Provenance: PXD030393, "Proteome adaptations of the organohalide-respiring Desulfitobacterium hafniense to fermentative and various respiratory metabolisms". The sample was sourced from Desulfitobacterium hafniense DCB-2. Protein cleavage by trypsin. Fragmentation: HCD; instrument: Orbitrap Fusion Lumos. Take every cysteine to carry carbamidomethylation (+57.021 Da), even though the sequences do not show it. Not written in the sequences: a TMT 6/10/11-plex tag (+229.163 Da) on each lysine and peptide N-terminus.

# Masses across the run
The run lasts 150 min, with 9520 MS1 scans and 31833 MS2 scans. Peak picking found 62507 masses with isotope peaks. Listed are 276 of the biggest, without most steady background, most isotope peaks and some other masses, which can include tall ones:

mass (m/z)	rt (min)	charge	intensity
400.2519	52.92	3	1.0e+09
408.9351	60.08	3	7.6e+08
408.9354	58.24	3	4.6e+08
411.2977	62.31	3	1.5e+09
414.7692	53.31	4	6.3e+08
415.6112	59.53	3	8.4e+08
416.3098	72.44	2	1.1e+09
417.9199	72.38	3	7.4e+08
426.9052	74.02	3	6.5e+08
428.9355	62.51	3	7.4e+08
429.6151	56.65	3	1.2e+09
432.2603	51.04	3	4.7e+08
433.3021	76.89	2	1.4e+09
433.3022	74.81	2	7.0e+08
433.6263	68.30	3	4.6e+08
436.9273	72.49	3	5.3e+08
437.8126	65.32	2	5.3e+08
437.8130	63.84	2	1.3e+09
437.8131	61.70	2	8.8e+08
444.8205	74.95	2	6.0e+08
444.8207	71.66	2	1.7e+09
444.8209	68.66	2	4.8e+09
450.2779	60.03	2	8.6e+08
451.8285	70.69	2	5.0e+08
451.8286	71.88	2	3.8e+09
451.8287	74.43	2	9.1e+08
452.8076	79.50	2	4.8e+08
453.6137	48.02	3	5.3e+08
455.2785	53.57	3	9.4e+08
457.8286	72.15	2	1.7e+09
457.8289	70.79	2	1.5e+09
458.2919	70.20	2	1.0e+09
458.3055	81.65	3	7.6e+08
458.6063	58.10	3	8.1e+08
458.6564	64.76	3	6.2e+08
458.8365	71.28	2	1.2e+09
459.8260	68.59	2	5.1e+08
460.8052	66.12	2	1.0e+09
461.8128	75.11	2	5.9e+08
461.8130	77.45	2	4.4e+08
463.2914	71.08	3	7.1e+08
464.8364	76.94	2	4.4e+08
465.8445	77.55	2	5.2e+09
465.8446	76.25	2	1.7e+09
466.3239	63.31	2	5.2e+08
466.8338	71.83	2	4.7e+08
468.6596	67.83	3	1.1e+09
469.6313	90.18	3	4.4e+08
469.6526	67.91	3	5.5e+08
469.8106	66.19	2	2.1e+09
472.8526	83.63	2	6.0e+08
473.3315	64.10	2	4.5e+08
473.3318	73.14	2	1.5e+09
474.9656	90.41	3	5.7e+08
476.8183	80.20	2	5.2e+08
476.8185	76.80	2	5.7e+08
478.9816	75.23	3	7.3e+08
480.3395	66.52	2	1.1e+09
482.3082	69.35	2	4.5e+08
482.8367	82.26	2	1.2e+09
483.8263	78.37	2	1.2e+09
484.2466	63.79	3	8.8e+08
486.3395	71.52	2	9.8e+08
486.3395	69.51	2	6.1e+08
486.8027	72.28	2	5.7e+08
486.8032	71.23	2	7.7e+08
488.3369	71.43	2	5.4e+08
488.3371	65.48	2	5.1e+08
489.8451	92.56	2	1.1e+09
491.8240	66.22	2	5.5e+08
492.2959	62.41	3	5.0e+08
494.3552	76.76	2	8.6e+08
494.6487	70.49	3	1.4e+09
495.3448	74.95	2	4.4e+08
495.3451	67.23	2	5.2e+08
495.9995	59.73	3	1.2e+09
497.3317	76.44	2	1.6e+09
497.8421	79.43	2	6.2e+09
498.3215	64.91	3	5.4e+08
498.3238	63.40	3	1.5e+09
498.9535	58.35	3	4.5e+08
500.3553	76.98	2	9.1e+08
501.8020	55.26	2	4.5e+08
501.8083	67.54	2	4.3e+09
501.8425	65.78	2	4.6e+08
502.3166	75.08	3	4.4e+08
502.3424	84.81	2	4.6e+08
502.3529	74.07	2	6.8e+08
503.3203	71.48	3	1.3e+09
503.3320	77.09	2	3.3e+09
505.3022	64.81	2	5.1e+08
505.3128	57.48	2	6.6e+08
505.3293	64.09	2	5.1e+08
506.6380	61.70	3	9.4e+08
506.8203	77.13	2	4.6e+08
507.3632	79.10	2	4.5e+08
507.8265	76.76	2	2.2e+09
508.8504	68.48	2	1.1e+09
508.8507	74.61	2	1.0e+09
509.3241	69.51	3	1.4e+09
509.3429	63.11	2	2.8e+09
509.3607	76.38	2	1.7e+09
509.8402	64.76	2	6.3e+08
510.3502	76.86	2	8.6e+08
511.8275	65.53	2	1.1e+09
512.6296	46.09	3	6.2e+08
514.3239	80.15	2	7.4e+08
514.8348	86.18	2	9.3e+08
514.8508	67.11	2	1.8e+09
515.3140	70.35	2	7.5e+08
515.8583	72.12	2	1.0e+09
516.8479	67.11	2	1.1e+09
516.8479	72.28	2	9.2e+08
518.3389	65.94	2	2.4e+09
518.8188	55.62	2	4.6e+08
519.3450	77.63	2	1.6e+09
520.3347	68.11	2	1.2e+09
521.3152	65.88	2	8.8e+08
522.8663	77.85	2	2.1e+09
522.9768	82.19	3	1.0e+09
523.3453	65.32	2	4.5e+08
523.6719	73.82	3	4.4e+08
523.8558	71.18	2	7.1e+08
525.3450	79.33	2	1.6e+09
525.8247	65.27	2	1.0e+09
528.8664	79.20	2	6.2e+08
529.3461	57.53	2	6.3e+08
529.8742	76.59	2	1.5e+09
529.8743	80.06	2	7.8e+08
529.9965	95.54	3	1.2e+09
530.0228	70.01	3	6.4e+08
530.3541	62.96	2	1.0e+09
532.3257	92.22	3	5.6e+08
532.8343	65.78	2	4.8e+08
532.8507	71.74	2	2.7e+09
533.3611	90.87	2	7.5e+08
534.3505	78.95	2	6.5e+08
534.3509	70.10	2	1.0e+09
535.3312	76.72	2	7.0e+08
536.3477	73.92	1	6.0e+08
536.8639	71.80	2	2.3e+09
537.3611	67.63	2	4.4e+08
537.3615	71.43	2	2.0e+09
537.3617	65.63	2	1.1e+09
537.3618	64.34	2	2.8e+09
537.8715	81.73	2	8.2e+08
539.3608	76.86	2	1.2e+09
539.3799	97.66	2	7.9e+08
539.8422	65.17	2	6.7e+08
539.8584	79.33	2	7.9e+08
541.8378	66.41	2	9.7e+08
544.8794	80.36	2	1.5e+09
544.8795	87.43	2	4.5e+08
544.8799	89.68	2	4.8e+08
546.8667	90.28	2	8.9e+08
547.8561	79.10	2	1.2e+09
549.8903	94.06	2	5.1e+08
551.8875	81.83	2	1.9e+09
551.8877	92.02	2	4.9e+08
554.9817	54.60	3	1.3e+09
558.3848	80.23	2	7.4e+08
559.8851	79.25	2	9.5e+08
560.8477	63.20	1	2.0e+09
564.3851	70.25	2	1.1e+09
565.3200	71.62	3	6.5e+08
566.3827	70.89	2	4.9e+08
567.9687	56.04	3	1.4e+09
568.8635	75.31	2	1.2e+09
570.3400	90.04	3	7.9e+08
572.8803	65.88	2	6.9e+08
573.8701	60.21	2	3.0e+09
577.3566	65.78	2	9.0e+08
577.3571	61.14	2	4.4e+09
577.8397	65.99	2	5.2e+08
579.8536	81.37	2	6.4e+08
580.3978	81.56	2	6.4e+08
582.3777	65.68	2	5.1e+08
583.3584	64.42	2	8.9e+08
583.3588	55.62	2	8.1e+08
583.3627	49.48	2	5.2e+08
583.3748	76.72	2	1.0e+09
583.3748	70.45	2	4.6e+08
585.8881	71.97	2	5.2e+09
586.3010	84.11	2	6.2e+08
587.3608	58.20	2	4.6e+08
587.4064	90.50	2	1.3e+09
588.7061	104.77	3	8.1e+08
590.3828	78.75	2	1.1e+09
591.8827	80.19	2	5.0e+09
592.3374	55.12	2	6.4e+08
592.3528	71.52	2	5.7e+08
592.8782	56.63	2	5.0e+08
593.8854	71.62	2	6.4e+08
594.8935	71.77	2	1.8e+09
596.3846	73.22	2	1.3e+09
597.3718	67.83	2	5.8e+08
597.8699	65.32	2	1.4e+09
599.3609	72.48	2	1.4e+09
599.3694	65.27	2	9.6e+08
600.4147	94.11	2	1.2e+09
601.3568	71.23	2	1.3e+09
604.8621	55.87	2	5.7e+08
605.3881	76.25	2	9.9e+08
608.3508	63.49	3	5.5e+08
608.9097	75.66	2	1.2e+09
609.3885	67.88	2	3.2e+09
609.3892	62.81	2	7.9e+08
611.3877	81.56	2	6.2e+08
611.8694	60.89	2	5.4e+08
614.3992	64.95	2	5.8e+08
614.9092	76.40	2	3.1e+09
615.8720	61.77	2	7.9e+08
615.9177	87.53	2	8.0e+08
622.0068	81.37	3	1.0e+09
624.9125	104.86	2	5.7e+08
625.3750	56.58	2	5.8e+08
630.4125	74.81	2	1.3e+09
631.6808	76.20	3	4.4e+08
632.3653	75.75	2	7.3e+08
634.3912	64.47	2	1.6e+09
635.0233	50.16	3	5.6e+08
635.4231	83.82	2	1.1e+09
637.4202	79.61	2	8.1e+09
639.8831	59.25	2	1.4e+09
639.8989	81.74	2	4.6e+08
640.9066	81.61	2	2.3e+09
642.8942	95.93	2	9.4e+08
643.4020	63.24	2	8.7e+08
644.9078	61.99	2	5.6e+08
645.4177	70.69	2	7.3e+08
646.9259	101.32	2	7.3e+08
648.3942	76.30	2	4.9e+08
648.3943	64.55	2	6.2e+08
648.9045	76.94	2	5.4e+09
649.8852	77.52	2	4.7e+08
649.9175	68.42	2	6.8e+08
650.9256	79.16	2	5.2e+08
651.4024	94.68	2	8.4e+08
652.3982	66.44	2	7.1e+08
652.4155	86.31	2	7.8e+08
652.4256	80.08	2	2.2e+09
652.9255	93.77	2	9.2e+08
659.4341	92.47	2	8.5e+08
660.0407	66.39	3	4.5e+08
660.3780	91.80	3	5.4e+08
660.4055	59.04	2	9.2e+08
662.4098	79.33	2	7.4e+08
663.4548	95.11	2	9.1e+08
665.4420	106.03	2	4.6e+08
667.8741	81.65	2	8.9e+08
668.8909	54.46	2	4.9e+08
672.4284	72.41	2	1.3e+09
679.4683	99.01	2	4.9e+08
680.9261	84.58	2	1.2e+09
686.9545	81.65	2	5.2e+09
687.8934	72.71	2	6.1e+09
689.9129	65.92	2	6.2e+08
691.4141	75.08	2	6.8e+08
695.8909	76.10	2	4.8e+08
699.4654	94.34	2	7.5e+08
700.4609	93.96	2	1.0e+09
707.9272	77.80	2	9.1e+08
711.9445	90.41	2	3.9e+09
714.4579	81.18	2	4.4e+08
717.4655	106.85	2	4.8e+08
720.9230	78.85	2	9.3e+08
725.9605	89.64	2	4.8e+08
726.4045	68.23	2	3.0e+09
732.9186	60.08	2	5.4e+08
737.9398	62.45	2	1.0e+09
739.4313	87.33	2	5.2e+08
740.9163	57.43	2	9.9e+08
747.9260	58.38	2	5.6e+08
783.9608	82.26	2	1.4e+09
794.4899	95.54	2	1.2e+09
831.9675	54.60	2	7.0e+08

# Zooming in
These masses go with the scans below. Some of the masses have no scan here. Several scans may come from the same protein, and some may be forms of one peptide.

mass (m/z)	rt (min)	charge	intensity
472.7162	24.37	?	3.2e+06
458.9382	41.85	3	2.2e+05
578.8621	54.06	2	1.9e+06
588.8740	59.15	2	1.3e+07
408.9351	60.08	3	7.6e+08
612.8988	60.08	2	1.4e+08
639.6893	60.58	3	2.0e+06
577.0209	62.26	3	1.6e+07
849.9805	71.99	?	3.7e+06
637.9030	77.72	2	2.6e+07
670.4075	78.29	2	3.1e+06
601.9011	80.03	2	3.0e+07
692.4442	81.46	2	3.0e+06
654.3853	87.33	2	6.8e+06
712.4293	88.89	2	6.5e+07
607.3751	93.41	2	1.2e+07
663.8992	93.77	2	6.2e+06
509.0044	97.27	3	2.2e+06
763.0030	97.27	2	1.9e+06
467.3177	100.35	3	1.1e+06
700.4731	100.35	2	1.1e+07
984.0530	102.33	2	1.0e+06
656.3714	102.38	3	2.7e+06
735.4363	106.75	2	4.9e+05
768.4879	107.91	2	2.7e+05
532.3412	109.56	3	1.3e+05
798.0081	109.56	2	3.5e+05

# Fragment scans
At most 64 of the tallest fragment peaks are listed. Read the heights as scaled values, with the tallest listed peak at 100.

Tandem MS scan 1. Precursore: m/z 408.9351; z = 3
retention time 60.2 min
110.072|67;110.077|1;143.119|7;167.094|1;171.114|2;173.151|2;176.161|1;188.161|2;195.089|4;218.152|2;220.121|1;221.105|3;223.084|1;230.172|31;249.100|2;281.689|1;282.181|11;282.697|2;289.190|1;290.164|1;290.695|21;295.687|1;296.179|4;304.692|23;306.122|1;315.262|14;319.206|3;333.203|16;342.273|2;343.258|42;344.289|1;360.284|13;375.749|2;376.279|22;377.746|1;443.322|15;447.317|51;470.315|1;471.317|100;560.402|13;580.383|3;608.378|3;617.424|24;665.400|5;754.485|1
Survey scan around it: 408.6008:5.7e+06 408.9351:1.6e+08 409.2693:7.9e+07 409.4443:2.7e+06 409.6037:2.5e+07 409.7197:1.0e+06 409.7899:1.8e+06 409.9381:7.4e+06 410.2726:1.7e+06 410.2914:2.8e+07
Fragment ions:
y(1) +K: 376.279
y(2) +A: 447.317
y(3) +L: 560.402
y(4) +G: 617.424
y(5) +H: 754.485
y(5)++: 377.746
b(1) +L: 343.258
b(2) +Q: 471.317
b(3) +H: 608.378
b(3)++: 304.692
b(4) +G: 665.400
b(4)++: 333.203
b(3)-H2O++: 295.687
b(3)-NH3++: 296.179
a(1): 315.262
a(2): 443.322
a(3): 580.383
GL-CO internal: 143.119
HG-CO internal: 167.094
GL internal: 171.114
HG internal: 195.089
imm(H): 110.072
tag ion: 230.172
Match: LQHGLAK
Match probability: 99%
Alternative assignments: none found
From: Electron transfer flavoprotein alpha/beta-subunit (Dhaf_2775, B8FX80)

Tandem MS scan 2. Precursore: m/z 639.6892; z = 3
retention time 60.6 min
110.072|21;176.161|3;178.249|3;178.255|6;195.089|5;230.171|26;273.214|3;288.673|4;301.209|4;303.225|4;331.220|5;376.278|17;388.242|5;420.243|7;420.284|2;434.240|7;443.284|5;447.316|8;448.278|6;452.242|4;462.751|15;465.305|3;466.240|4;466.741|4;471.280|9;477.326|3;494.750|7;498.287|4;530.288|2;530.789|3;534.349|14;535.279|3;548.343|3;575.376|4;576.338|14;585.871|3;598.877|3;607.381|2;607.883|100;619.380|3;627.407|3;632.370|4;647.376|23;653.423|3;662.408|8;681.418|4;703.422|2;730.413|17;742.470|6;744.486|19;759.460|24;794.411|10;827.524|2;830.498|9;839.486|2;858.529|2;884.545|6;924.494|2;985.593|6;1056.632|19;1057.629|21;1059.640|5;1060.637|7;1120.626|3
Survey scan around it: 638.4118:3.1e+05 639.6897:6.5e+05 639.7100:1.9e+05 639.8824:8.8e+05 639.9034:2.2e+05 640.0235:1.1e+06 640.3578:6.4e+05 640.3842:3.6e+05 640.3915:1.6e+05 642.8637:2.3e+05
Fragment ions:
y(1) +K: 376.278
y(2) +A: 447.316
y(3) +Q: 575.376
y(4) +S: 662.408
y(5) +P: 759.460
y(6) +A: 830.498
b(1) +A: 301.209
b(2) +F: 448.278
b(3) +Q: 576.338
b(4) +A: 647.376
b(5) +M[+15.9949]: 794.411
b(6)++ +H: 466.240
b(7)++ +G: 494.750
b(5)-CH4SO: 730.413
b(7)-CH4SO: 924.494
b(8)-H2O++: 535.279
a(1): 273.214
a(2): 420.284
a(3): 548.343
a(4): 619.380
imm(H): 110.072
tag ion: 230.171
b(6)++ iso1: 466.741
Match: AFQAM[+15.9949]HGVAPSQAK
Match probability: 99%
Alternative assignments: none found
From: Transcriptional regulator, AraC family (Dhaf_2210, B8FSN2)

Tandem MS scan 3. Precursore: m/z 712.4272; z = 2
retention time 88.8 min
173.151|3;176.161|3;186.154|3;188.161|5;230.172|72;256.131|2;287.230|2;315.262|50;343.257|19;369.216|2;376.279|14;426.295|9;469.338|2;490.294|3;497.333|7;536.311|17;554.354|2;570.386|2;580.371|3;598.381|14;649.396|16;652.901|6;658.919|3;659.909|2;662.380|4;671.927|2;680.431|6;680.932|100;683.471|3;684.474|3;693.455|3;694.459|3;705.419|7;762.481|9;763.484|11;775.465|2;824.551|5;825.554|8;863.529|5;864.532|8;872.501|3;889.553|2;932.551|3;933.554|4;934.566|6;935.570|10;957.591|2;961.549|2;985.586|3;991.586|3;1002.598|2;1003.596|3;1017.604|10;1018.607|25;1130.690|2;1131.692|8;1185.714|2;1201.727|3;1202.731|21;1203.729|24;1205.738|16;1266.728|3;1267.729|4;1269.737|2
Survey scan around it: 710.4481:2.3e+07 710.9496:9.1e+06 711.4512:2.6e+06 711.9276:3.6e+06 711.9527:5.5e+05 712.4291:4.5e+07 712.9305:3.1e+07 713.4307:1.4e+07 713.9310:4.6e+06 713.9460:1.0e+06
Fragment ions:
y(1) +K: 376.279
y(2) +C: 536.311
y(3) +L: 649.396
y(4) +I: 762.481
y(5) +T: 863.529
y(6) +A: 934.566
b(1) +I: 343.257
b(2) +M[+15.9949]: 490.294
b(4) +AT: 662.380
b(5) +I: 775.465
y(7)-CH4SO: 1017.604
b(2)-CH4SO: 426.295
b(3)-CH4SO: 497.333
b(4)-CH4SO: 598.381
b(6)-CH4SO: 824.551
a(1): 315.262
prec-CH4SO++: 680.431
tag ion: 230.172
Match: IM[+15.9949]ATILCK
Match probability: 99%
Alternative assignments: none found
From: Electron transfer flavoprotein alpha/beta-subunit (Dhaf_2775, B8FX80)

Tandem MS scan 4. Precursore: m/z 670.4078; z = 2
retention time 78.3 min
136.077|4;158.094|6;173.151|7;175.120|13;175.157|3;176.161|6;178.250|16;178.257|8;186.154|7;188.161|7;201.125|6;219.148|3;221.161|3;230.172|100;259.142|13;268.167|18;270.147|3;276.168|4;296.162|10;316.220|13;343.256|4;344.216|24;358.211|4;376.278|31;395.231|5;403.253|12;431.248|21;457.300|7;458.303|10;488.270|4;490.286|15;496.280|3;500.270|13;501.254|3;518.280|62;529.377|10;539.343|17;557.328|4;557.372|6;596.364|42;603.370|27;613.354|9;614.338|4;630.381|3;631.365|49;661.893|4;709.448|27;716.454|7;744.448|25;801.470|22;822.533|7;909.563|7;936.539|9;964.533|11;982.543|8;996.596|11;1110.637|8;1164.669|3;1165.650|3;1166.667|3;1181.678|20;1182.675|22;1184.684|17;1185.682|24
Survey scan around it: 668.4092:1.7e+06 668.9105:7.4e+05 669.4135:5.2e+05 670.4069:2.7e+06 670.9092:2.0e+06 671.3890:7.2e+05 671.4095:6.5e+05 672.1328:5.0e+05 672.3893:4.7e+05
Fragment ions:
y(1) +K: 376.278
y(2) +Y: 539.343
y(3) +G: 596.364
y(4) +L: 709.448
y(5) +L: 822.533
y(6) +S: 909.563
y(7) +S: 996.596
b(1) +N: 344.216
b(2) +S: 431.248
b(3) +S: 518.280
b(4) +L: 631.365
b(5) +L: 744.448
b(6) +G: 801.470
b(7) +Y: 964.533
b(3)-H2O: 500.270
b(3)-NH3: 501.254
b(4)-H2O: 613.354
b(4)-NH3: 614.338
a(1): 316.220
a(2): 403.253
a(3): 490.286
a(4): 603.370
a(5): 716.454
a(7): 936.539
prec-NH3++: 661.893
SL internal: 201.125
imm(Y): 136.077
tag ion: 230.172
Match: NSSLLGYK
Match probability: 99%
Alternative assignments: none found
From: Diguanylate cyclase/phosphodiesterase with PAS/PAC sensor(S) (Dhaf_2313, B8FTB0)

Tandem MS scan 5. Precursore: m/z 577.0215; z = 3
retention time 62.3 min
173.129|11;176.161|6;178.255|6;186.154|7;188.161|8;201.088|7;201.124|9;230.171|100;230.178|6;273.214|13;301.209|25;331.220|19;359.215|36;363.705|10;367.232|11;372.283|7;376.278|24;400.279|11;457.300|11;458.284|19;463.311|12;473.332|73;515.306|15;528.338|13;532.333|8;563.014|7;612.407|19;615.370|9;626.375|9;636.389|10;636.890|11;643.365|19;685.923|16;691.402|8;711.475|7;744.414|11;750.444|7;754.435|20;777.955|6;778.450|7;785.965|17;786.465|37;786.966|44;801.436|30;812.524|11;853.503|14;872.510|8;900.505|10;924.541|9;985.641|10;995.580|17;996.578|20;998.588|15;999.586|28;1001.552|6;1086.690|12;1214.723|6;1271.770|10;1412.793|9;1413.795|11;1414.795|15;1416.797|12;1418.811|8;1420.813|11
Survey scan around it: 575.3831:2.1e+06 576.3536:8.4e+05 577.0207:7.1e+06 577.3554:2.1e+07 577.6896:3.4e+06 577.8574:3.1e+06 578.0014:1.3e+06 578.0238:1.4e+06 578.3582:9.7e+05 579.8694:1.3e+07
Fragment ions:
y(1) +K: 376.278
y(2) +P: 473.332
y(7): 985.641
y(8) +T: 1086.690
y(10) +GQ: 1271.770
y(10)++: 636.389
y(11)++ +V: 685.923
b(1) +Q[+0.9840]: 359.215
b(2) +V: 458.284
b(3) +G: 515.306
b(4) +Q: 643.365
b(5) +T: 744.414
b(6) +G: 801.436
b(7) +V: 900.505
b(8) +T: 1001.552
y(3)-NH3: 612.407
y(4)-NH3: 711.475
y(5)-NH3: 812.524
a(1): 331.220
a(4): 615.370
a(7): 872.510
tag ion: 230.171
y(10)++ iso1: 636.890
Match: Q[+0.9840]VGQTGVTVRPK
Match probability: 99%
Alternative assignments: none found
From: Electron transfer flavoprotein alpha/beta-subunit (Dhaf_2775, B8FX80)

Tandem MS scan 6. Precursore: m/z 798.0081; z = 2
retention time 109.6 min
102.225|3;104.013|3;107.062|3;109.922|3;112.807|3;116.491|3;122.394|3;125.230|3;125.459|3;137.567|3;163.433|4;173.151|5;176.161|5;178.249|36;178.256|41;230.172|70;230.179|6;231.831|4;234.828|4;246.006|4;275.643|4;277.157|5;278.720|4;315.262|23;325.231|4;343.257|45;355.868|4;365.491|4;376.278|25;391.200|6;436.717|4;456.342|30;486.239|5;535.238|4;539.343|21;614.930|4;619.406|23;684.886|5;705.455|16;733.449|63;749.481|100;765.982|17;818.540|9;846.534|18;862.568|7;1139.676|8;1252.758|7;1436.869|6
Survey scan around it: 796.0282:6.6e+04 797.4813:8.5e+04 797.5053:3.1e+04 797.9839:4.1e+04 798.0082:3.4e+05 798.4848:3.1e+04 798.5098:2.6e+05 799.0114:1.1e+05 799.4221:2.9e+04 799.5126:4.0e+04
Fragment ions:
y(1) +K: 376.278
y(2) +Y: 539.343
y(4) +PL: 749.481
y(5) +I: 862.568
y(7) +YN: 1139.676
y(8) +I: 1252.758
b(1) +I: 343.257
b(2) +I: 456.342
b(3) +Y: 619.406
b(4) +N: 733.449
b(5) +I: 846.534
a(1): 315.262
a(4): 705.455
a(5): 818.540
IY internal: 277.157
IYN internal: 391.200
tag ion: 230.172
Match: IIYNIPLYK
Match probability: 99%
Alternative assignments: none found
From: DUF1538 domain-containing protein (Dhaf_1143, B8G0Y7)

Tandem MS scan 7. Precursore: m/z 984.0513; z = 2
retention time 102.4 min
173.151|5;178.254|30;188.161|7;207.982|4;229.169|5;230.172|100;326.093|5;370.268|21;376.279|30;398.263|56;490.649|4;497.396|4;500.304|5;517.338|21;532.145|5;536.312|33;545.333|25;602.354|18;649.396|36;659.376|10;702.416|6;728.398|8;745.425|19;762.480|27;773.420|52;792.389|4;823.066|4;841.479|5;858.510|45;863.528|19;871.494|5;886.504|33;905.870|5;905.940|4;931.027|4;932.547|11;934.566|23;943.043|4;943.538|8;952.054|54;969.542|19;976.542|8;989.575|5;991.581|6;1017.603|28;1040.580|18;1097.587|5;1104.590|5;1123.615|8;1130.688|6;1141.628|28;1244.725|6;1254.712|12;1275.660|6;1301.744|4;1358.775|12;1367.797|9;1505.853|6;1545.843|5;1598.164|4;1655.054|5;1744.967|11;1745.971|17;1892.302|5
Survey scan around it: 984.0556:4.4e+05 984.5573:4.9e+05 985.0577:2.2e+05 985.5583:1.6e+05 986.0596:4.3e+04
Compared with scan 3, this peptide measures about 543.25 Da heavier. The peaks in common include scan 3's y(1), y(2), y(3), y(4), y(5) and y(6). Moved by the same mass: scan 3's b(1) to 886.504 (b(7) here).
Fragment ions:
y(1) +K: 376.279
y(2) +C: 536.312
y(3) +L: 649.396
y(4) +I: 762.480
y(5) +T: 863.528
y(6) +A: 934.566
b(2) +PA: 398.263
b(3) +F: 545.333
b(4) +G: 602.354
b(5) +G: 659.376
b(6) +N: 773.420
b(7) +I: 886.504
y(7)-CH4SO: 1017.603
y(8)-CH4SO: 1130.688
y(9)-CH4SO: 1244.725
y(11)-CH4SO: 1358.775
y(12)-CH4SO: 1505.853
b(8)-CH4SO: 969.542
b(9)-CH4SO: 1040.580
b(10)-CH4SO: 1141.628
b(11)-CH4SO: 1254.712
b(12)-CH4SO: 1367.797
a(2): 370.268
a(3): 517.338
a(6): 745.425
a(7): 858.510
prec-CH4SO++: 952.054
tag ion: 230.172
Match: PAFGGNIM[+15.9949]ATILCK
Match probability: 99%
Alternative assignments: none found
From: Electron transfer flavoprotein alpha/beta-subunit (Dhaf_2775, B8FX80)

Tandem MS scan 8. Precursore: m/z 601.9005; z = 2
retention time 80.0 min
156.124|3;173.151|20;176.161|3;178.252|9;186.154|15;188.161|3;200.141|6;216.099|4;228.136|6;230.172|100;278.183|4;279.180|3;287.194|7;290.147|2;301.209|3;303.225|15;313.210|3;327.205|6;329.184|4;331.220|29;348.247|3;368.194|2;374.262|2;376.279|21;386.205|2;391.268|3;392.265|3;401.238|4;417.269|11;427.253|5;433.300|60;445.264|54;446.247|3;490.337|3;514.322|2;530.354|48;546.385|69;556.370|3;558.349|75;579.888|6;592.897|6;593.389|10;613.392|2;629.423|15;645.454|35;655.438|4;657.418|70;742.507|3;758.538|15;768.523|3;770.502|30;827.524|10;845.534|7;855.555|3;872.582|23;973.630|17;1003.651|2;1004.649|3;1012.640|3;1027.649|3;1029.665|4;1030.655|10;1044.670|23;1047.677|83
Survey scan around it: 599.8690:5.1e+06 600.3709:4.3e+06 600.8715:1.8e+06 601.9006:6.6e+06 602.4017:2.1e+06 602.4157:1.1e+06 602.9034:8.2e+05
Fragment ions:
y(1) +K: 376.279
y(2) +G: 433.300
y(3) +L: 546.385
y(4) +V: 645.454
y(5) +L: 758.538
y(6) +N: 872.582
b(1) +T: 331.220
b(2) +N: 445.264
b(3) +L: 558.349
b(4) +V: 657.418
b(5) +L: 770.502
b(6) +G: 827.524
y(6)-NH3: 855.555
b(2)-H2O: 427.253
a(1): 303.225
a(2): 417.269
a(3): 530.354
a(4): 629.423
a(5): 742.507
prec-H2O++: 592.897
prec-NH3++: 593.389
NL-CO internal: 200.141
NL internal: 228.136
NLV internal: 327.205
tag ion: 230.172
Match: TNLVLGK
Match probability: 99%
Alternative assignments: none found
From: Arylsulfotransferase (Dhaf_0171, B8FZF6)

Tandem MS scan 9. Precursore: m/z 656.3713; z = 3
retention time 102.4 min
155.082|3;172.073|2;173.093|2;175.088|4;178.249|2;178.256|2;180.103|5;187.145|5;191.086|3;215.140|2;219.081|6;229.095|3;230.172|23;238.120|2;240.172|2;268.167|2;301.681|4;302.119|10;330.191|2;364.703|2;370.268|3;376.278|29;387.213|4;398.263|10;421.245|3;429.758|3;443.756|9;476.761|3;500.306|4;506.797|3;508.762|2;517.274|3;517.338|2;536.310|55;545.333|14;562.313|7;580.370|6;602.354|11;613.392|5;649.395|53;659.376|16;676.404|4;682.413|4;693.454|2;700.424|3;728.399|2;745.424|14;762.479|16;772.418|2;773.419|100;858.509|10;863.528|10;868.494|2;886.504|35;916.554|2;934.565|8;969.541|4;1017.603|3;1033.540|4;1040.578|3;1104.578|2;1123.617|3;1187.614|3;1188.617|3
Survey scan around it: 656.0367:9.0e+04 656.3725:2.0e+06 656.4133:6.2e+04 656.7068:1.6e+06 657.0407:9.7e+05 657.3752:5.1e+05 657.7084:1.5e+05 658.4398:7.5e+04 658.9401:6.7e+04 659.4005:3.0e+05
The same neutral mass as scan 7, in a different charge state and at about the same time. The peaks in common include that scan's b(6), b(7), y(1), y(2), y(3), y(4), y(5) and y(6).
Fragment ions:
y(1) +K: 376.278
y(2) +C: 536.310
y(3) +L: 649.395
y(4) +I: 762.479
y(5) +T: 863.528
y(6) +A: 934.565
b(2) +PA: 398.263
b(3) +F: 545.333
b(4) +G: 602.354
b(5) +G: 659.376
b(6) +N: 773.419
b(7) +I: 886.504
b(8) +M[+15.9949]: 1033.540
b(9) +A: 1104.578
y(6)-H2O: 916.554
y(7)-CH4SO: 1017.603
b(7)-H2O: 868.494
b(8)-CH4SO: 969.541
b(9)-CH4SO: 1040.578
b(10)-H2O: 1187.614
a(2): 370.268
a(3): 517.338
a(6): 745.424
a(7): 858.509
AT-H2O internal: 155.082
GN internal: 172.073
AT internal: 173.093
TI-CO internal: 187.145
M[+15.9949]A-CO internal: 191.086
TI internal: 215.140
M[+15.9949]A internal: 219.081
GGN internal: 229.095
tag ion: 230.172
b(10)-H2O iso1: 1188.617
Match: PAFGGNIM[+15.9949]ATILCK
Match probability: 99%
Alternative assignments: none found
From: Electron transfer flavoprotein alpha/beta-subunit (Dhaf_2775, B8FX80)

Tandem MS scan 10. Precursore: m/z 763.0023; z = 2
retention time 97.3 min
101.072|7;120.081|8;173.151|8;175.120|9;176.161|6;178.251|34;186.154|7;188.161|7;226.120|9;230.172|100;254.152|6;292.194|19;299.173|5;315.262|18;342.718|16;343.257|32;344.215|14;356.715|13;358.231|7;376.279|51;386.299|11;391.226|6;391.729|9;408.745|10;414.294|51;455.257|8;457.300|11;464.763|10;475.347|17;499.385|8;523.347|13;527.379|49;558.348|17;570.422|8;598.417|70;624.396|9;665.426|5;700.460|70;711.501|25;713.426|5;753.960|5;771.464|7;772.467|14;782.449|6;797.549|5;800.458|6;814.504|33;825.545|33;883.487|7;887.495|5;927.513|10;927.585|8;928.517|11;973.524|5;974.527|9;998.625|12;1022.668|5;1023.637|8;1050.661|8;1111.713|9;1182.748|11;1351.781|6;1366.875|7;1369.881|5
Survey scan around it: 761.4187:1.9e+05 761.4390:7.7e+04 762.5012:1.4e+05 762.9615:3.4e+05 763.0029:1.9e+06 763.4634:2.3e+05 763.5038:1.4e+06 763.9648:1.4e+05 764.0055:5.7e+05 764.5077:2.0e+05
Fragment ions:
y(1) +K: 376.279
y(2) +V: 475.347
y(4) +PQ: 700.460
y(5) +N: 814.504
y(6) +I: 927.585
y(7) +A: 998.625
y(8) +L: 1111.713
y(9) +A: 1182.748
b(1) +L: 343.257
b(2) +A: 414.294
b(3) +L: 527.379
b(4) +A: 598.417
b(5) +I: 711.501
b(6) +N: 825.545
b(8) +PQ: 1050.661
a(1): 315.262
a(2): 386.299
a(3): 499.385
a(4): 570.422
a(6): 797.549
a(8): 1022.668
PQ internal: 226.120
AIN internal: 299.173
imm(Q): 101.072
tag ion: 230.172
Match: LALAINPQVK
Match probability: 99%
Alternative assignments: none found
From: Diguanylate cyclase/phosphodiesterase with PAS/PAC sensor(S) (Dhaf_2313, B8FTB0)

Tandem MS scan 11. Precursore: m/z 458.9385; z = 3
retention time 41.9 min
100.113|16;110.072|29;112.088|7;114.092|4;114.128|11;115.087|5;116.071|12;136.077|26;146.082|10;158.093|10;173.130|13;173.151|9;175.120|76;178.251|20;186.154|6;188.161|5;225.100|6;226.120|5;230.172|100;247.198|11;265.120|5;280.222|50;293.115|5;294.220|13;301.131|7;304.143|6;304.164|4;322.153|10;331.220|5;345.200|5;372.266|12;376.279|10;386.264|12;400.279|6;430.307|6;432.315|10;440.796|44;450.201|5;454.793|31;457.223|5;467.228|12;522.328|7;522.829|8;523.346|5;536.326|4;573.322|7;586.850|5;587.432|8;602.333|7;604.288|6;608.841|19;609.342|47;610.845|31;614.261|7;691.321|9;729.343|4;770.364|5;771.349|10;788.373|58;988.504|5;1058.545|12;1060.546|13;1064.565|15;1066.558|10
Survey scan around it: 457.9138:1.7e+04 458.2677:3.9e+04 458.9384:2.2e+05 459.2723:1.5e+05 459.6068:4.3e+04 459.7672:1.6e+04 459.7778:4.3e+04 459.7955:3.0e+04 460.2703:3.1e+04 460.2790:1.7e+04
Fragment ions:
y(1) +R: 175.120
y(2) +E: 304.164
y(3) +Y: 467.228
y(4) +H: 604.288
y(5) +S: 691.321
y(6) +P: 788.373
b(1) +K: 587.432
b(1)++: 294.220
b(3)++ +PS: 386.264
b(4)++ +H: 454.793
b(5)++ +Y: 536.326
y(1)-NH3: 158.093
y(3)-NH3: 450.201
y(6)-H2O: 770.364
y(6)-NH3: 771.349
PSH-H2O internal: 304.143
PSH internal: 322.153
PSHYE internal: 614.261
imm(H): 110.072
imm(R-NH3): 112.088
imm(Y): 136.077
tag ion: 230.172
Match: KPSHYER
Match probability: 99%
Alternative assignments: none found
From: Nitrilase/cyanide hydratase and apolipoprotein N-acyltransferase (Dhaf_1800, B8FQF6)

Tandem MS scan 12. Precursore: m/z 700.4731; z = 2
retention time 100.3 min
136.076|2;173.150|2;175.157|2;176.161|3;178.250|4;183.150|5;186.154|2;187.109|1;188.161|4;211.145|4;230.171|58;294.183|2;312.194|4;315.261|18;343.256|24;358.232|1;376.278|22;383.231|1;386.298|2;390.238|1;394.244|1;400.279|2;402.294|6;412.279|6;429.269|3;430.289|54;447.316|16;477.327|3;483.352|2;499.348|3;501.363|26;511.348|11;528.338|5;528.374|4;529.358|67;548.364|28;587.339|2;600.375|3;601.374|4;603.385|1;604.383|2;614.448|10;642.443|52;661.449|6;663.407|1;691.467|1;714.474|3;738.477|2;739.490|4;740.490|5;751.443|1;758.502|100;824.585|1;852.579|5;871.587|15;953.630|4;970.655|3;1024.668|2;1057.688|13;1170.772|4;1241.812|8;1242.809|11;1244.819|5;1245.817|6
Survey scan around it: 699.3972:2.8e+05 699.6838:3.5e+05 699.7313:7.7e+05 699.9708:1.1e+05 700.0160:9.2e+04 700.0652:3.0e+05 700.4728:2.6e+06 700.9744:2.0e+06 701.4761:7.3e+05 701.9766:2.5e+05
Fragment ions:
y(1) +K: 376.278
y(2) +A: 447.316
y(3) +T: 548.364
y(4) +I: 661.449
y(5) +P: 758.502
y(6) +I: 871.587
y(7) +V: 970.655
y(8) +S: 1057.688
b(1) +L: 343.256
b(2) +S: 430.289
b(3) +V: 529.358
b(4) +I: 642.443
b(5) +P: 739.490
b(6) +I: 852.579
b(7) +T: 953.630
b(8) +A: 1024.668
y(5)-H2O: 740.490
b(2)-H2O: 412.279
b(3)-H2O: 511.348
a(1): 315.261
a(2): 402.294
a(3): 501.363
a(4): 614.448
a(6): 824.585
prec-H2O++: 691.467
IP-CO internal: 183.150
SV internal: 187.109
IP internal: 211.145
PIT-H2O internal: 294.183
PIT internal: 312.194
PITA internal: 383.231
tag ion: 230.171
Match: LSVIPITAK
Match probability: 99%
Alternative assignments: none found
From: Thiamine diphosphokinase (Dhaf_3841, B8FS69)

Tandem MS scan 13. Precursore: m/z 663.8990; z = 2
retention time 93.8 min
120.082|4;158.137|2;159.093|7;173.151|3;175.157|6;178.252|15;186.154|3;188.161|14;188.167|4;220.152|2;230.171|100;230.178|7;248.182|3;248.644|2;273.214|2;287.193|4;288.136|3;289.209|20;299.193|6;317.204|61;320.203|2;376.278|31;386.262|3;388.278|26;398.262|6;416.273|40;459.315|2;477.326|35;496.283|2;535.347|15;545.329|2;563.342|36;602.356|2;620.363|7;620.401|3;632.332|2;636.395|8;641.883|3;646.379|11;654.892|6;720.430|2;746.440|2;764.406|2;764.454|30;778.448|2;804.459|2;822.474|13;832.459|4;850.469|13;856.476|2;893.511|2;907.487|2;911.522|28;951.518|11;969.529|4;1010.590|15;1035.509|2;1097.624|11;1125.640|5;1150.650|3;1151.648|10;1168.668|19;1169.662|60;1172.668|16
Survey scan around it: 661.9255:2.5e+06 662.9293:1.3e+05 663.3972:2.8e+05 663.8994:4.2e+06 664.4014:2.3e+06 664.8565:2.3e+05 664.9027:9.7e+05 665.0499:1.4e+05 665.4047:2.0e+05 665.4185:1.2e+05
Fragment ions:
y(1) +K: 376.278
y(2) +T: 477.326
y(4) +TW: 764.454
y(5) +F: 911.522
y(6) +V: 1010.590
b(1) +S: 317.204
b(2) +V: 416.273
b(3) +F: 563.342
b(5) +TW: 850.469
b(6) +T: 951.518
y(2)-H2O: 459.315
y(4)-H2O: 746.440
y(5)-H2O: 893.511
b(2)-H2O: 398.262
b(3)-H2O: 545.329
b(4)-H2O: 646.379
b(5)-H2O: 832.459
a(1): 289.209
a(2): 388.278
a(3): 535.347
a(5): 822.474
prec-H2O++: 654.892
TW internal: 288.136
imm(F): 120.082
imm(W): 159.093
tag ion: 230.171
Match: SVFTWTK
Match probability: 98%
Alternative assignments: none found
From: Formate dehydrogenase, gamma subunit (Dhaf_4269, B8FUK4)

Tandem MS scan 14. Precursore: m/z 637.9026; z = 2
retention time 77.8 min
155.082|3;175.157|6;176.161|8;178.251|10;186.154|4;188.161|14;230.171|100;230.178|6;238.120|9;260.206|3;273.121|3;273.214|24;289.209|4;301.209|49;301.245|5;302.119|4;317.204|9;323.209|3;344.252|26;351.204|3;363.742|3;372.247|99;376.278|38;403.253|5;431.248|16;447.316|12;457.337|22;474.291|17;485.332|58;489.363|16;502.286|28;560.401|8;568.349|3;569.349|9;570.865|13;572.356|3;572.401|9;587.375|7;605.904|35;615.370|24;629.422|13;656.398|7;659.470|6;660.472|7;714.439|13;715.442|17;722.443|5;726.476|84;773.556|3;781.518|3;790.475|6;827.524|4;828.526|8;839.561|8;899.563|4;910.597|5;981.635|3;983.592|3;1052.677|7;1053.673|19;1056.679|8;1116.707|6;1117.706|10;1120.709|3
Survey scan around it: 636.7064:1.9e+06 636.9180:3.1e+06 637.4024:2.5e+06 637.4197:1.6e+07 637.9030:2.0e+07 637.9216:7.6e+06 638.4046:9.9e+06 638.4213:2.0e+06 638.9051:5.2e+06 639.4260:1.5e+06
Fragment ions:
y(1) +K: 376.278
y(2) +L: 489.363
y(5) +PGM[+15.9949]: 790.475
b(1) +A: 301.209
b(2) +A: 372.247
b(3) +L: 485.332
y(3)-CH4SO: 572.401
y(4)-CH4SO: 629.422
y(5)-CH4SO: 726.476
y(6)-CH4SO: 839.561
y(7)-CH4SO: 910.597
b(6)-CH4SO: 722.443
a(1): 273.214
a(2): 344.252
a(3): 457.337
prec-CH4SO++: 605.904
PGM[+15.9949] internal: 302.119
tag ion: 230.171
Match: AALPGM[+15.9949]LK
Match probability: 98%
Alternative assignments: none found
From: Formate dehydrogenase, gamma subunit (Dhaf_4269, B8FUK4)

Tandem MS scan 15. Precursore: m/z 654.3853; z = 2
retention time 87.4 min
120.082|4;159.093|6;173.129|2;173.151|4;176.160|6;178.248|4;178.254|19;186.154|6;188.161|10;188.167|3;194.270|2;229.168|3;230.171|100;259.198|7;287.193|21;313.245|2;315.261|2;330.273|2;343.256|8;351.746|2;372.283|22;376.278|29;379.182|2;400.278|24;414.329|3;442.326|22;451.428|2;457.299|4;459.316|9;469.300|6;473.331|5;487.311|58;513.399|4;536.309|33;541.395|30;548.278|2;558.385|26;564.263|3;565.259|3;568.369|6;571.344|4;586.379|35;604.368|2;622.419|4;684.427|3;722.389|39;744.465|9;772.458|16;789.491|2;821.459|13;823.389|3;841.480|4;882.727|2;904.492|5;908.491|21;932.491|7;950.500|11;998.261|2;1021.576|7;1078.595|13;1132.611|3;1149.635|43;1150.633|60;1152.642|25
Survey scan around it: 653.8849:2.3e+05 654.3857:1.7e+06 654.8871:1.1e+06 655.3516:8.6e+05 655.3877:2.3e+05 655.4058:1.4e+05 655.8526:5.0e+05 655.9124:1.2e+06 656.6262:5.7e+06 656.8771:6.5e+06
Fragment ions:
y(1) +K: 376.278
y(2) +C: 536.309
y(3) +W: 722.389
y(4) +V: 821.459
y(5) +S: 908.491
y(6) +L: 1021.576
b(1) +G: 287.193
b(2) +L: 400.278
b(3) +S: 487.311
b(4) +V: 586.379
b(5) +W: 772.458
b(6) +C: 932.491
b(3)-H2O: 469.300
b(4)-H2O: 568.369
a(1): 259.198
a(2): 372.283
a(3): 459.316
a(4): 558.385
a(5): 744.465
a(6): 904.492
imm(W): 159.093
tag ion: 230.171
Match: GLSVWCK
Match probability: 99%
Alternative assignments: none found
From: ATPase AAA-type core domain-containing protein (Dhaf_4680, B8FXS6)

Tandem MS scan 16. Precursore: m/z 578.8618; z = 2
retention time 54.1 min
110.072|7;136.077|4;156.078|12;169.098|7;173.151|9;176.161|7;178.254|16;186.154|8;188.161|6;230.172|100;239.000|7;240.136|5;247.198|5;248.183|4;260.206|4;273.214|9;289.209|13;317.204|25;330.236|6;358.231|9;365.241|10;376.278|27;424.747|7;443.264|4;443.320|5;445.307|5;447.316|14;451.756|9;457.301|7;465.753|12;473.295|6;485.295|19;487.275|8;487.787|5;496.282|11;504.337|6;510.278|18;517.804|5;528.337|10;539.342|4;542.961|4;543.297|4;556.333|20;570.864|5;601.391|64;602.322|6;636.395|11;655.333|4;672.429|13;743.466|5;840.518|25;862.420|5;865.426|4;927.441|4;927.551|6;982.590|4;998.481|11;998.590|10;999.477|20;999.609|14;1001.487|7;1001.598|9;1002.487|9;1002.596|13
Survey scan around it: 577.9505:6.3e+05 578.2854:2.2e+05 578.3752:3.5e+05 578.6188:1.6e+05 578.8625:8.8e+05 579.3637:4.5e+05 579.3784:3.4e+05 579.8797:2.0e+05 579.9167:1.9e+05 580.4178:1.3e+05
Fragment ions:
y(1) +K: 376.278
y(2) +A: 447.316
y(3) +G: 504.337
y(4) +P: 601.391
y(5) +A: 672.429
y(6) +A: 743.466
y(7) +P: 840.518
b(1) +S: 317.204
b(3) +PA: 485.295
b(4) +A: 556.333
a(1): 289.209
a(3): 457.301
a(4): 528.337
PAA internal: 240.136
tag ion: 230.172
Match: SPAAPGAK
Match probability: 99%
Alternative assignments: none found
From: Electron transfer flavoprotein alpha/beta-subunit (Dhaf_2775, B8FX80)

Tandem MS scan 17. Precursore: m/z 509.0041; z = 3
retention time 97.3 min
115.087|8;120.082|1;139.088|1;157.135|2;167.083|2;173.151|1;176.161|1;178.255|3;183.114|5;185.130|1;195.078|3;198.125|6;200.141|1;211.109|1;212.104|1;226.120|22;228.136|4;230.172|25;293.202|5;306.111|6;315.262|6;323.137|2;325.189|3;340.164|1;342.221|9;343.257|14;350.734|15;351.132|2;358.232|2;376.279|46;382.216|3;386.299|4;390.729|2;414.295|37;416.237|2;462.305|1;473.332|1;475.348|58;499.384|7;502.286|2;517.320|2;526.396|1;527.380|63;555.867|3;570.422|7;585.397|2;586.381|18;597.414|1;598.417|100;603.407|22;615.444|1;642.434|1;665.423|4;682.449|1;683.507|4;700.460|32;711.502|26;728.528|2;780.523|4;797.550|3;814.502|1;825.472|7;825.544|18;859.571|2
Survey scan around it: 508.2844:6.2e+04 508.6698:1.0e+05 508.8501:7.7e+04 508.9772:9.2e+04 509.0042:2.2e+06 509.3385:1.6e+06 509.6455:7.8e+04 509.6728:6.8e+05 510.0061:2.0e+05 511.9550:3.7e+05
The same neutral mass as scan 10, at another charge and at about the same time. Recurring here: scan 10's b(3), b(4), b(5), b(6), y(1), y(2), y(4) and y(5).
Fragment ions:
y(1) +K: 376.279
y(2) +V: 475.348
y(3) +Q: 603.407
y(4) +P: 700.460
y(4)++: 350.734
y(5) +N: 814.502
b(1) +L: 343.257
b(2) +A: 414.295
b(3) +L: 527.380
b(4) +A: 598.417
b(5) +I: 711.502
b(6) +N: 825.544
y(3)-H2O: 585.397
y(3)-NH3: 586.381
y(4)-H2O: 682.449
y(4)-NH3++: 342.221
a(1): 315.262
a(2): 386.299
a(3): 499.384
a(4): 570.422
a(5): 683.507
a(6): 797.550
AL-CO internal: 157.135
AL internal: 185.130
PQ-CO internal: 198.125
IN-CO internal: 200.141
NP internal: 212.104
PQ internal: 226.120
IN internal: 228.136
INP internal: 325.189
NPQ internal: 340.164
tag ion: 230.172
Match: LALAINPQVK
Match probability: 99%
Alternative assignments: none found
From: Diguanylate cyclase/phosphodiesterase with PAS/PAC sensor(S) (Dhaf_2313, B8FTB0)

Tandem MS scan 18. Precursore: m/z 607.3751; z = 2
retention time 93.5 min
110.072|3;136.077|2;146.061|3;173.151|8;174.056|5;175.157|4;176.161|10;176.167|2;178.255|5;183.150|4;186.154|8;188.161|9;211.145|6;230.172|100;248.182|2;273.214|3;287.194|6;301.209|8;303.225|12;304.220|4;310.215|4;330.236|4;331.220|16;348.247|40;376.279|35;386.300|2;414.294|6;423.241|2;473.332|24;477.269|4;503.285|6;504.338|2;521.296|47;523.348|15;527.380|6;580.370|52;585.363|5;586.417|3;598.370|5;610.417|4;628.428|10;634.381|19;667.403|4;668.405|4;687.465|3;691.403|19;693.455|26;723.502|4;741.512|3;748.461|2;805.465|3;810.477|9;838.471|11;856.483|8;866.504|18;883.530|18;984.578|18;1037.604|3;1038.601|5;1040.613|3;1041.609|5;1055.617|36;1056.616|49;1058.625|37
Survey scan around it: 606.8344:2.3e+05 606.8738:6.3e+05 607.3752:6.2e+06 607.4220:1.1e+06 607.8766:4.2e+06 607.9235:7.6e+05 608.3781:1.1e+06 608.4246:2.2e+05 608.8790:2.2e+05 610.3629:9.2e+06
Fragment ions: none made
Match: not identified

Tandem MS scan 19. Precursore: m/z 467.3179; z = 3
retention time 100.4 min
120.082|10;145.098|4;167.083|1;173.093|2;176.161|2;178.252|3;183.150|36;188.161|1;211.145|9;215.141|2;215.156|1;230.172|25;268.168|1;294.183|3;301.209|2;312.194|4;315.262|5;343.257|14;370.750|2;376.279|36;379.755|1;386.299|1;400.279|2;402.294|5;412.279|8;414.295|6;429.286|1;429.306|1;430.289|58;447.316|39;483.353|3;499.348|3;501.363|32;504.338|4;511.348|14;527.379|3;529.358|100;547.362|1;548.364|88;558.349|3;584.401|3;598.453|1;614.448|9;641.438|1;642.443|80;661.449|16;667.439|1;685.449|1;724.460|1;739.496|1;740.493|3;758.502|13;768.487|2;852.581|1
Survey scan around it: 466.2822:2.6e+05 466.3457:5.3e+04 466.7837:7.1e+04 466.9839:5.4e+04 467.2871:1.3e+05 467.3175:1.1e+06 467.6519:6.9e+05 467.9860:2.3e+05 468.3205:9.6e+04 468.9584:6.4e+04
The same neutral mass as scan 12, at another charge and at about the same time. Shared peaks include scan 12's b(4), b(5), b(6), y(1), y(2), y(3), y(4) and y(5).
Fragment ions:
y(1) +K: 376.279
y(2) +A: 447.316
y(3) +T: 548.364
y(4) +I: 661.449
y(5) +P: 758.502
y(5)++: 379.755
b(1) +L: 343.257
b(2) +S: 430.289
b(3) +V: 529.358
b(4) +I: 642.443
b(5) +P: 739.496
b(6) +I: 852.581
y(2)-H2O: 429.306
y(5)-H2O: 740.493
y(5)-H2O++: 370.750
b(2)-H2O: 412.279
b(3)-H2O: 511.348
a(1): 315.262
a(2): 402.294
a(3): 501.363
a(4): 614.448
TA-CO internal: 145.098
TA internal: 173.093
IP-CO internal: 183.150
IP internal: 211.145
IT internal: 215.141
PIT-H2O internal: 294.183
PIT internal: 312.194
tag ion: 230.172
Match: LSVIPITAK
Match probability: 99%
Alternative assignments: none found
From: Thiamine diphosphokinase (Dhaf_3841, B8FS69)

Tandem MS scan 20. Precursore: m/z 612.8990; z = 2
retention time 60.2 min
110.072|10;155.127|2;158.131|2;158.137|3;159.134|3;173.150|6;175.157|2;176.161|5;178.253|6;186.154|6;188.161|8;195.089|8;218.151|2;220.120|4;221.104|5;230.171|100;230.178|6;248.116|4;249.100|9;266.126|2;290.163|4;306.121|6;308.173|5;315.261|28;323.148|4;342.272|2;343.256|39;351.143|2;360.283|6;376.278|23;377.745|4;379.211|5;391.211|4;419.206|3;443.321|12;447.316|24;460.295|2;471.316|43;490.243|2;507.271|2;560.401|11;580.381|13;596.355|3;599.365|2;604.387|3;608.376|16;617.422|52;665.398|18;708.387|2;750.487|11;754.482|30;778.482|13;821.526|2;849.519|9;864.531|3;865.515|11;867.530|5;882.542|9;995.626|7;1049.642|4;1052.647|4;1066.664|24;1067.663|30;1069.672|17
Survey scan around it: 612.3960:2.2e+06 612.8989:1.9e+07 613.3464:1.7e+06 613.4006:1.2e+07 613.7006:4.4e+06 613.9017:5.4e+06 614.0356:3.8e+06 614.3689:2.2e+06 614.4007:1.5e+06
Same neutral mass as scan 1, in a different charge state and at about the same time. Shared peaks include that scan's b(3), b(4), y(1), y(2), y(3), y(4), y(5) and y(5)++.
Fragment ions:
y(1) +K: 376.278
y(2) +A: 447.316
y(3) +L: 560.401
y(4) +G: 617.422
y(5) +H: 754.482
y(5)++: 377.745
y(6) +Q: 882.542
b(1) +L: 343.256
b(2) +Q: 471.316
b(3) +H: 608.376
b(4) +G: 665.398
b(5) +L: 778.482
b(6) +A: 849.519
y(6)-NH3: 865.515
a(1): 315.261
a(2): 443.321
a(3): 580.381
a(5): 750.487
a(6): 821.526
prec-NH3++: 604.387
HG internal: 195.089
QH internal: 266.126
HGL internal: 308.173
QHG internal: 323.148
HGLA internal: 379.211
imm(H): 110.072
tag ion: 230.171
Match: LQHGLAK
Match probability: 99%
Alternative assignments: none found
From: Electron transfer flavoprotein alpha/beta-subunit (Dhaf_2775, B8FX80)

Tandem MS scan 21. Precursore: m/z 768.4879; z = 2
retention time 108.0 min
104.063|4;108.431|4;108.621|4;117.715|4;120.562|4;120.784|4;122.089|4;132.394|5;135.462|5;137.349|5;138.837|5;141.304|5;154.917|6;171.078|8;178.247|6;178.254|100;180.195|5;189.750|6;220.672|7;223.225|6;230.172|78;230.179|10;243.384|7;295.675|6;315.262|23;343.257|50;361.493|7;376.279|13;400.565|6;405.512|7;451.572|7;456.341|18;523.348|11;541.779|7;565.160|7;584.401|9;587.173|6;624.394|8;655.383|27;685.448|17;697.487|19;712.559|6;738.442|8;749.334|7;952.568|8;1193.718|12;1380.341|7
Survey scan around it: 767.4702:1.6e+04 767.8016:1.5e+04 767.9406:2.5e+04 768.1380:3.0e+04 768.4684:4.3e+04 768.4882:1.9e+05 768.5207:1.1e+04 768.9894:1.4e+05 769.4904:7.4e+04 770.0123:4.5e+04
Fragment ions:
y(1) +K: 376.279
y(2) +F: 523.348
y(3) +T: 624.394
y(4) +N: 738.442
y(6) +TL: 952.568
y(8) +LQ: 1193.718
b(1) +L: 343.257
b(2) +L: 456.341
b(3) +Q: 584.401
b(4) +T: 685.448
a(1): 315.262
tag ion: 230.172
Match: LLQTLNTFK
Match probability: 99%
Alternative assignments: none found
From: ATPase AAA-type core domain-containing protein (Dhaf_4680, B8FXS6)

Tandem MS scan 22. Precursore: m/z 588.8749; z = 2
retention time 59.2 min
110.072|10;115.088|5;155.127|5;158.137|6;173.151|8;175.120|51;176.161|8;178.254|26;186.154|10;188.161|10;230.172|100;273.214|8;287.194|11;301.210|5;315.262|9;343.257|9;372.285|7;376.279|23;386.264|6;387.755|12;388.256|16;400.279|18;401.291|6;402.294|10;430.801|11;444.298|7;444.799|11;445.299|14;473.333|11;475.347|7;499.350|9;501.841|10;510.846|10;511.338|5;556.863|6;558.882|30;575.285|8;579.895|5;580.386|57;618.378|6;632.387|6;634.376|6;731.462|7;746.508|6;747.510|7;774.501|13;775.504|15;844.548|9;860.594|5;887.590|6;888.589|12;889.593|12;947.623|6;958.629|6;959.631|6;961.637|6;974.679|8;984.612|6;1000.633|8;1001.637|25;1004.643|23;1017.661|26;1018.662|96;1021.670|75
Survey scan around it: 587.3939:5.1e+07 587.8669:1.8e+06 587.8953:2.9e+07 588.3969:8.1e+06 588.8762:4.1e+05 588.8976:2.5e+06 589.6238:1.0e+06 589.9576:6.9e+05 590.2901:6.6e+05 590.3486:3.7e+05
Fragment ions:
y(1) +K: 376.279
y(2) +V: 475.347
b(1) +G: 287.194
b(2) +V: 386.264
tag ion: 230.172
Match: GVGASTVK
Match probability: 90%
Alternative assignments: none found
From: Major facilitator superfamily MFS_1 (Dhaf_1899, B8FQQ0)

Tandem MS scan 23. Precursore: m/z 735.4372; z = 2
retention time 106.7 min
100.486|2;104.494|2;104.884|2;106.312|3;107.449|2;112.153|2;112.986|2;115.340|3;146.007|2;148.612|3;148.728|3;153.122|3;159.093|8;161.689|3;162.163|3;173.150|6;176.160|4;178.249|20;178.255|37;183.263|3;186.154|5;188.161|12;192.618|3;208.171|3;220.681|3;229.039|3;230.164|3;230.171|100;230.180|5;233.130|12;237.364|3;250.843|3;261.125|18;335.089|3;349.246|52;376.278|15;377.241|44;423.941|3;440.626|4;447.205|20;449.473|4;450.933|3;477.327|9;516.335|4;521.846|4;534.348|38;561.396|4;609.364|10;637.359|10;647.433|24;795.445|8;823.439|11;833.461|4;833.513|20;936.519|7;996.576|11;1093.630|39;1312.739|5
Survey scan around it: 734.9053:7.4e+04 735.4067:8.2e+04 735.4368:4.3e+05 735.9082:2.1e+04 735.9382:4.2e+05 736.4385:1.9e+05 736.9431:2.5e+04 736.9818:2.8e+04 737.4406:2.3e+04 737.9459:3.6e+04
Fragment ions:
y(1) +K: 376.278
y(2) +T: 477.327
y(3) +G: 534.348
y(4) +I: 647.433
y(5) +W: 833.513
y(6) +Y: 996.576
y(7) +P: 1093.630
b(1) +F: 377.241
b(3) +PY: 637.359
b(4) +W: 823.439
b(5) +I: 936.519
y(3)-H2O: 516.335
a(1): 349.246
a(3): 609.364
a(4): 795.445
PY-CO internal: 233.130
PY internal: 261.125
PYW internal: 447.205
imm(W): 159.093
tag ion: 230.171
Match: FPYWIGTK
Match probability: 99%
Alternative assignments: none found
From: Peptidase M56 BlaR1 (Dhaf_3787, B8FRP3)

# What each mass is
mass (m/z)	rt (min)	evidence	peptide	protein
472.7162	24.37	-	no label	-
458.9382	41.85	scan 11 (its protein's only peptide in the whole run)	KPSHYER	Nitrilase/cyanide hydratase and apolipoprotein N-acyltransferase (B8FQF6) (rests on one peptide)
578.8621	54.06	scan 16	SPAAPGAK	Electron transfer flavoprotein alpha/beta-subunit (B8FX80)
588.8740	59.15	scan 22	GVGASTVK	Major facilitator superfamily MFS_1 (B8FQQ0)
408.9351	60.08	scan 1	LQHGLAK	Electron transfer flavoprotein alpha/beta-subunit (B8FX80)
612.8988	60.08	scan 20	LQHGLAK	Electron transfer flavoprotein alpha/beta-subunit (B8FX80)
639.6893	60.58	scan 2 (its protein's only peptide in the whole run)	AFQAM[+15.9949]HGVAPSQAK	Transcriptional regulator, AraC family (B8FSN2) (rests on one peptide)
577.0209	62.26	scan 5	Q[+0.9840]VGQTGVTVRPK	Electron transfer flavoprotein alpha/beta-subunit (B8FX80)
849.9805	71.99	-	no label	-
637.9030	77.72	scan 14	AALPGM[+15.9949]LK	Formate dehydrogenase, gamma subunit (B8FUK4)
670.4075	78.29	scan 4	NSSLLGYK	Diguanylate cyclase/phosphodiesterase with PAS/PAC sensor(S) (B8FTB0)
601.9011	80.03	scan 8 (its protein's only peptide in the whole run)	TNLVLGK	Arylsulfotransferase (B8FZF6) (rests on one peptide)
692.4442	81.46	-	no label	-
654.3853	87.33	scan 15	GLSVWCK	ATPase AAA-type core domain-containing protein (B8FXS6)
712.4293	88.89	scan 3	IM[+15.9949]ATILCK	Electron transfer flavoprotein alpha/beta-subunit (B8FX80)
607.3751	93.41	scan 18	no label	-
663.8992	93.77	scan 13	SVFTWTK	Formate dehydrogenase, gamma subunit (B8FUK4)
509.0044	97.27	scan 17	LALAINPQVK	Diguanylate cyclase/phosphodiesterase with PAS/PAC sensor(S) (B8FTB0)
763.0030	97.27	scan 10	LALAINPQVK	Diguanylate cyclase/phosphodiesterase with PAS/PAC sensor(S) (B8FTB0)
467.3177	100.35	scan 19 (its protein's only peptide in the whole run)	LSVIPITAK	Thiamine diphosphokinase (B8FS69) (rests on one peptide)
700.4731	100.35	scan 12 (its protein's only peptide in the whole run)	LSVIPITAK	Thiamine diphosphokinase (B8FS69) (rests on one peptide)
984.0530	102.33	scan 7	PAFGGNIM[+15.9949]ATILCK	Electron transfer flavoprotein alpha/beta-subunit (B8FX80)
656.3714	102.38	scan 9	PAFGGNIM[+15.9949]ATILCK	Electron transfer flavoprotein alpha/beta-subunit (B8FX80)
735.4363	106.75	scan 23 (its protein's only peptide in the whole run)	FPYWIGTK	Peptidase M56 BlaR1 (B8FRP3) (rests on one peptide)
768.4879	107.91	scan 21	LLQTLNTFK	ATPase AAA-type core domain-containing protein (B8FXS6)
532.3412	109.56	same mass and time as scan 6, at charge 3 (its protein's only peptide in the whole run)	IIYNIPLYK	DUF1538 domain-containing protein (B8G0Y7) (rests on one peptide)
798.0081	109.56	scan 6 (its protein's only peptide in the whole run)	IIYNIPLYK	DUF1538 domain-containing protein (B8G0Y7) (rests on one peptide)

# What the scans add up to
- Scans 1, 3, 5, 7, 9, 16 and 20: 5 peptides of Electron transfer flavoprotein alpha/beta-subunit (Dhaf_2775, B8FX80). These scans cover residues 74-81, 231-244, 350-361 and 422-428 of its 428 residues.
- Scans 4, 10 and 17: 2 peptides of Diguanylate cyclase/phosphodiesterase with PAS/PAC sensor(S) (Dhaf_2313, B8FTB0). These scans cover residues 166-175 and 457-464 of its 981 residues.
- Scans 13 and 14: 2 peptides of Formate dehydrogenase, gamma subunit (Dhaf_4269, B8FUK4). These scans cover residues 92-98 and 193-200 of its 227 residues.
- Scans 15 and 21: 2 peptides of ATPase AAA-type core domain-containing protein (Dhaf_4680, B8FXS6). These scans cover residues 51-59 and 225-231 of its 458 residues.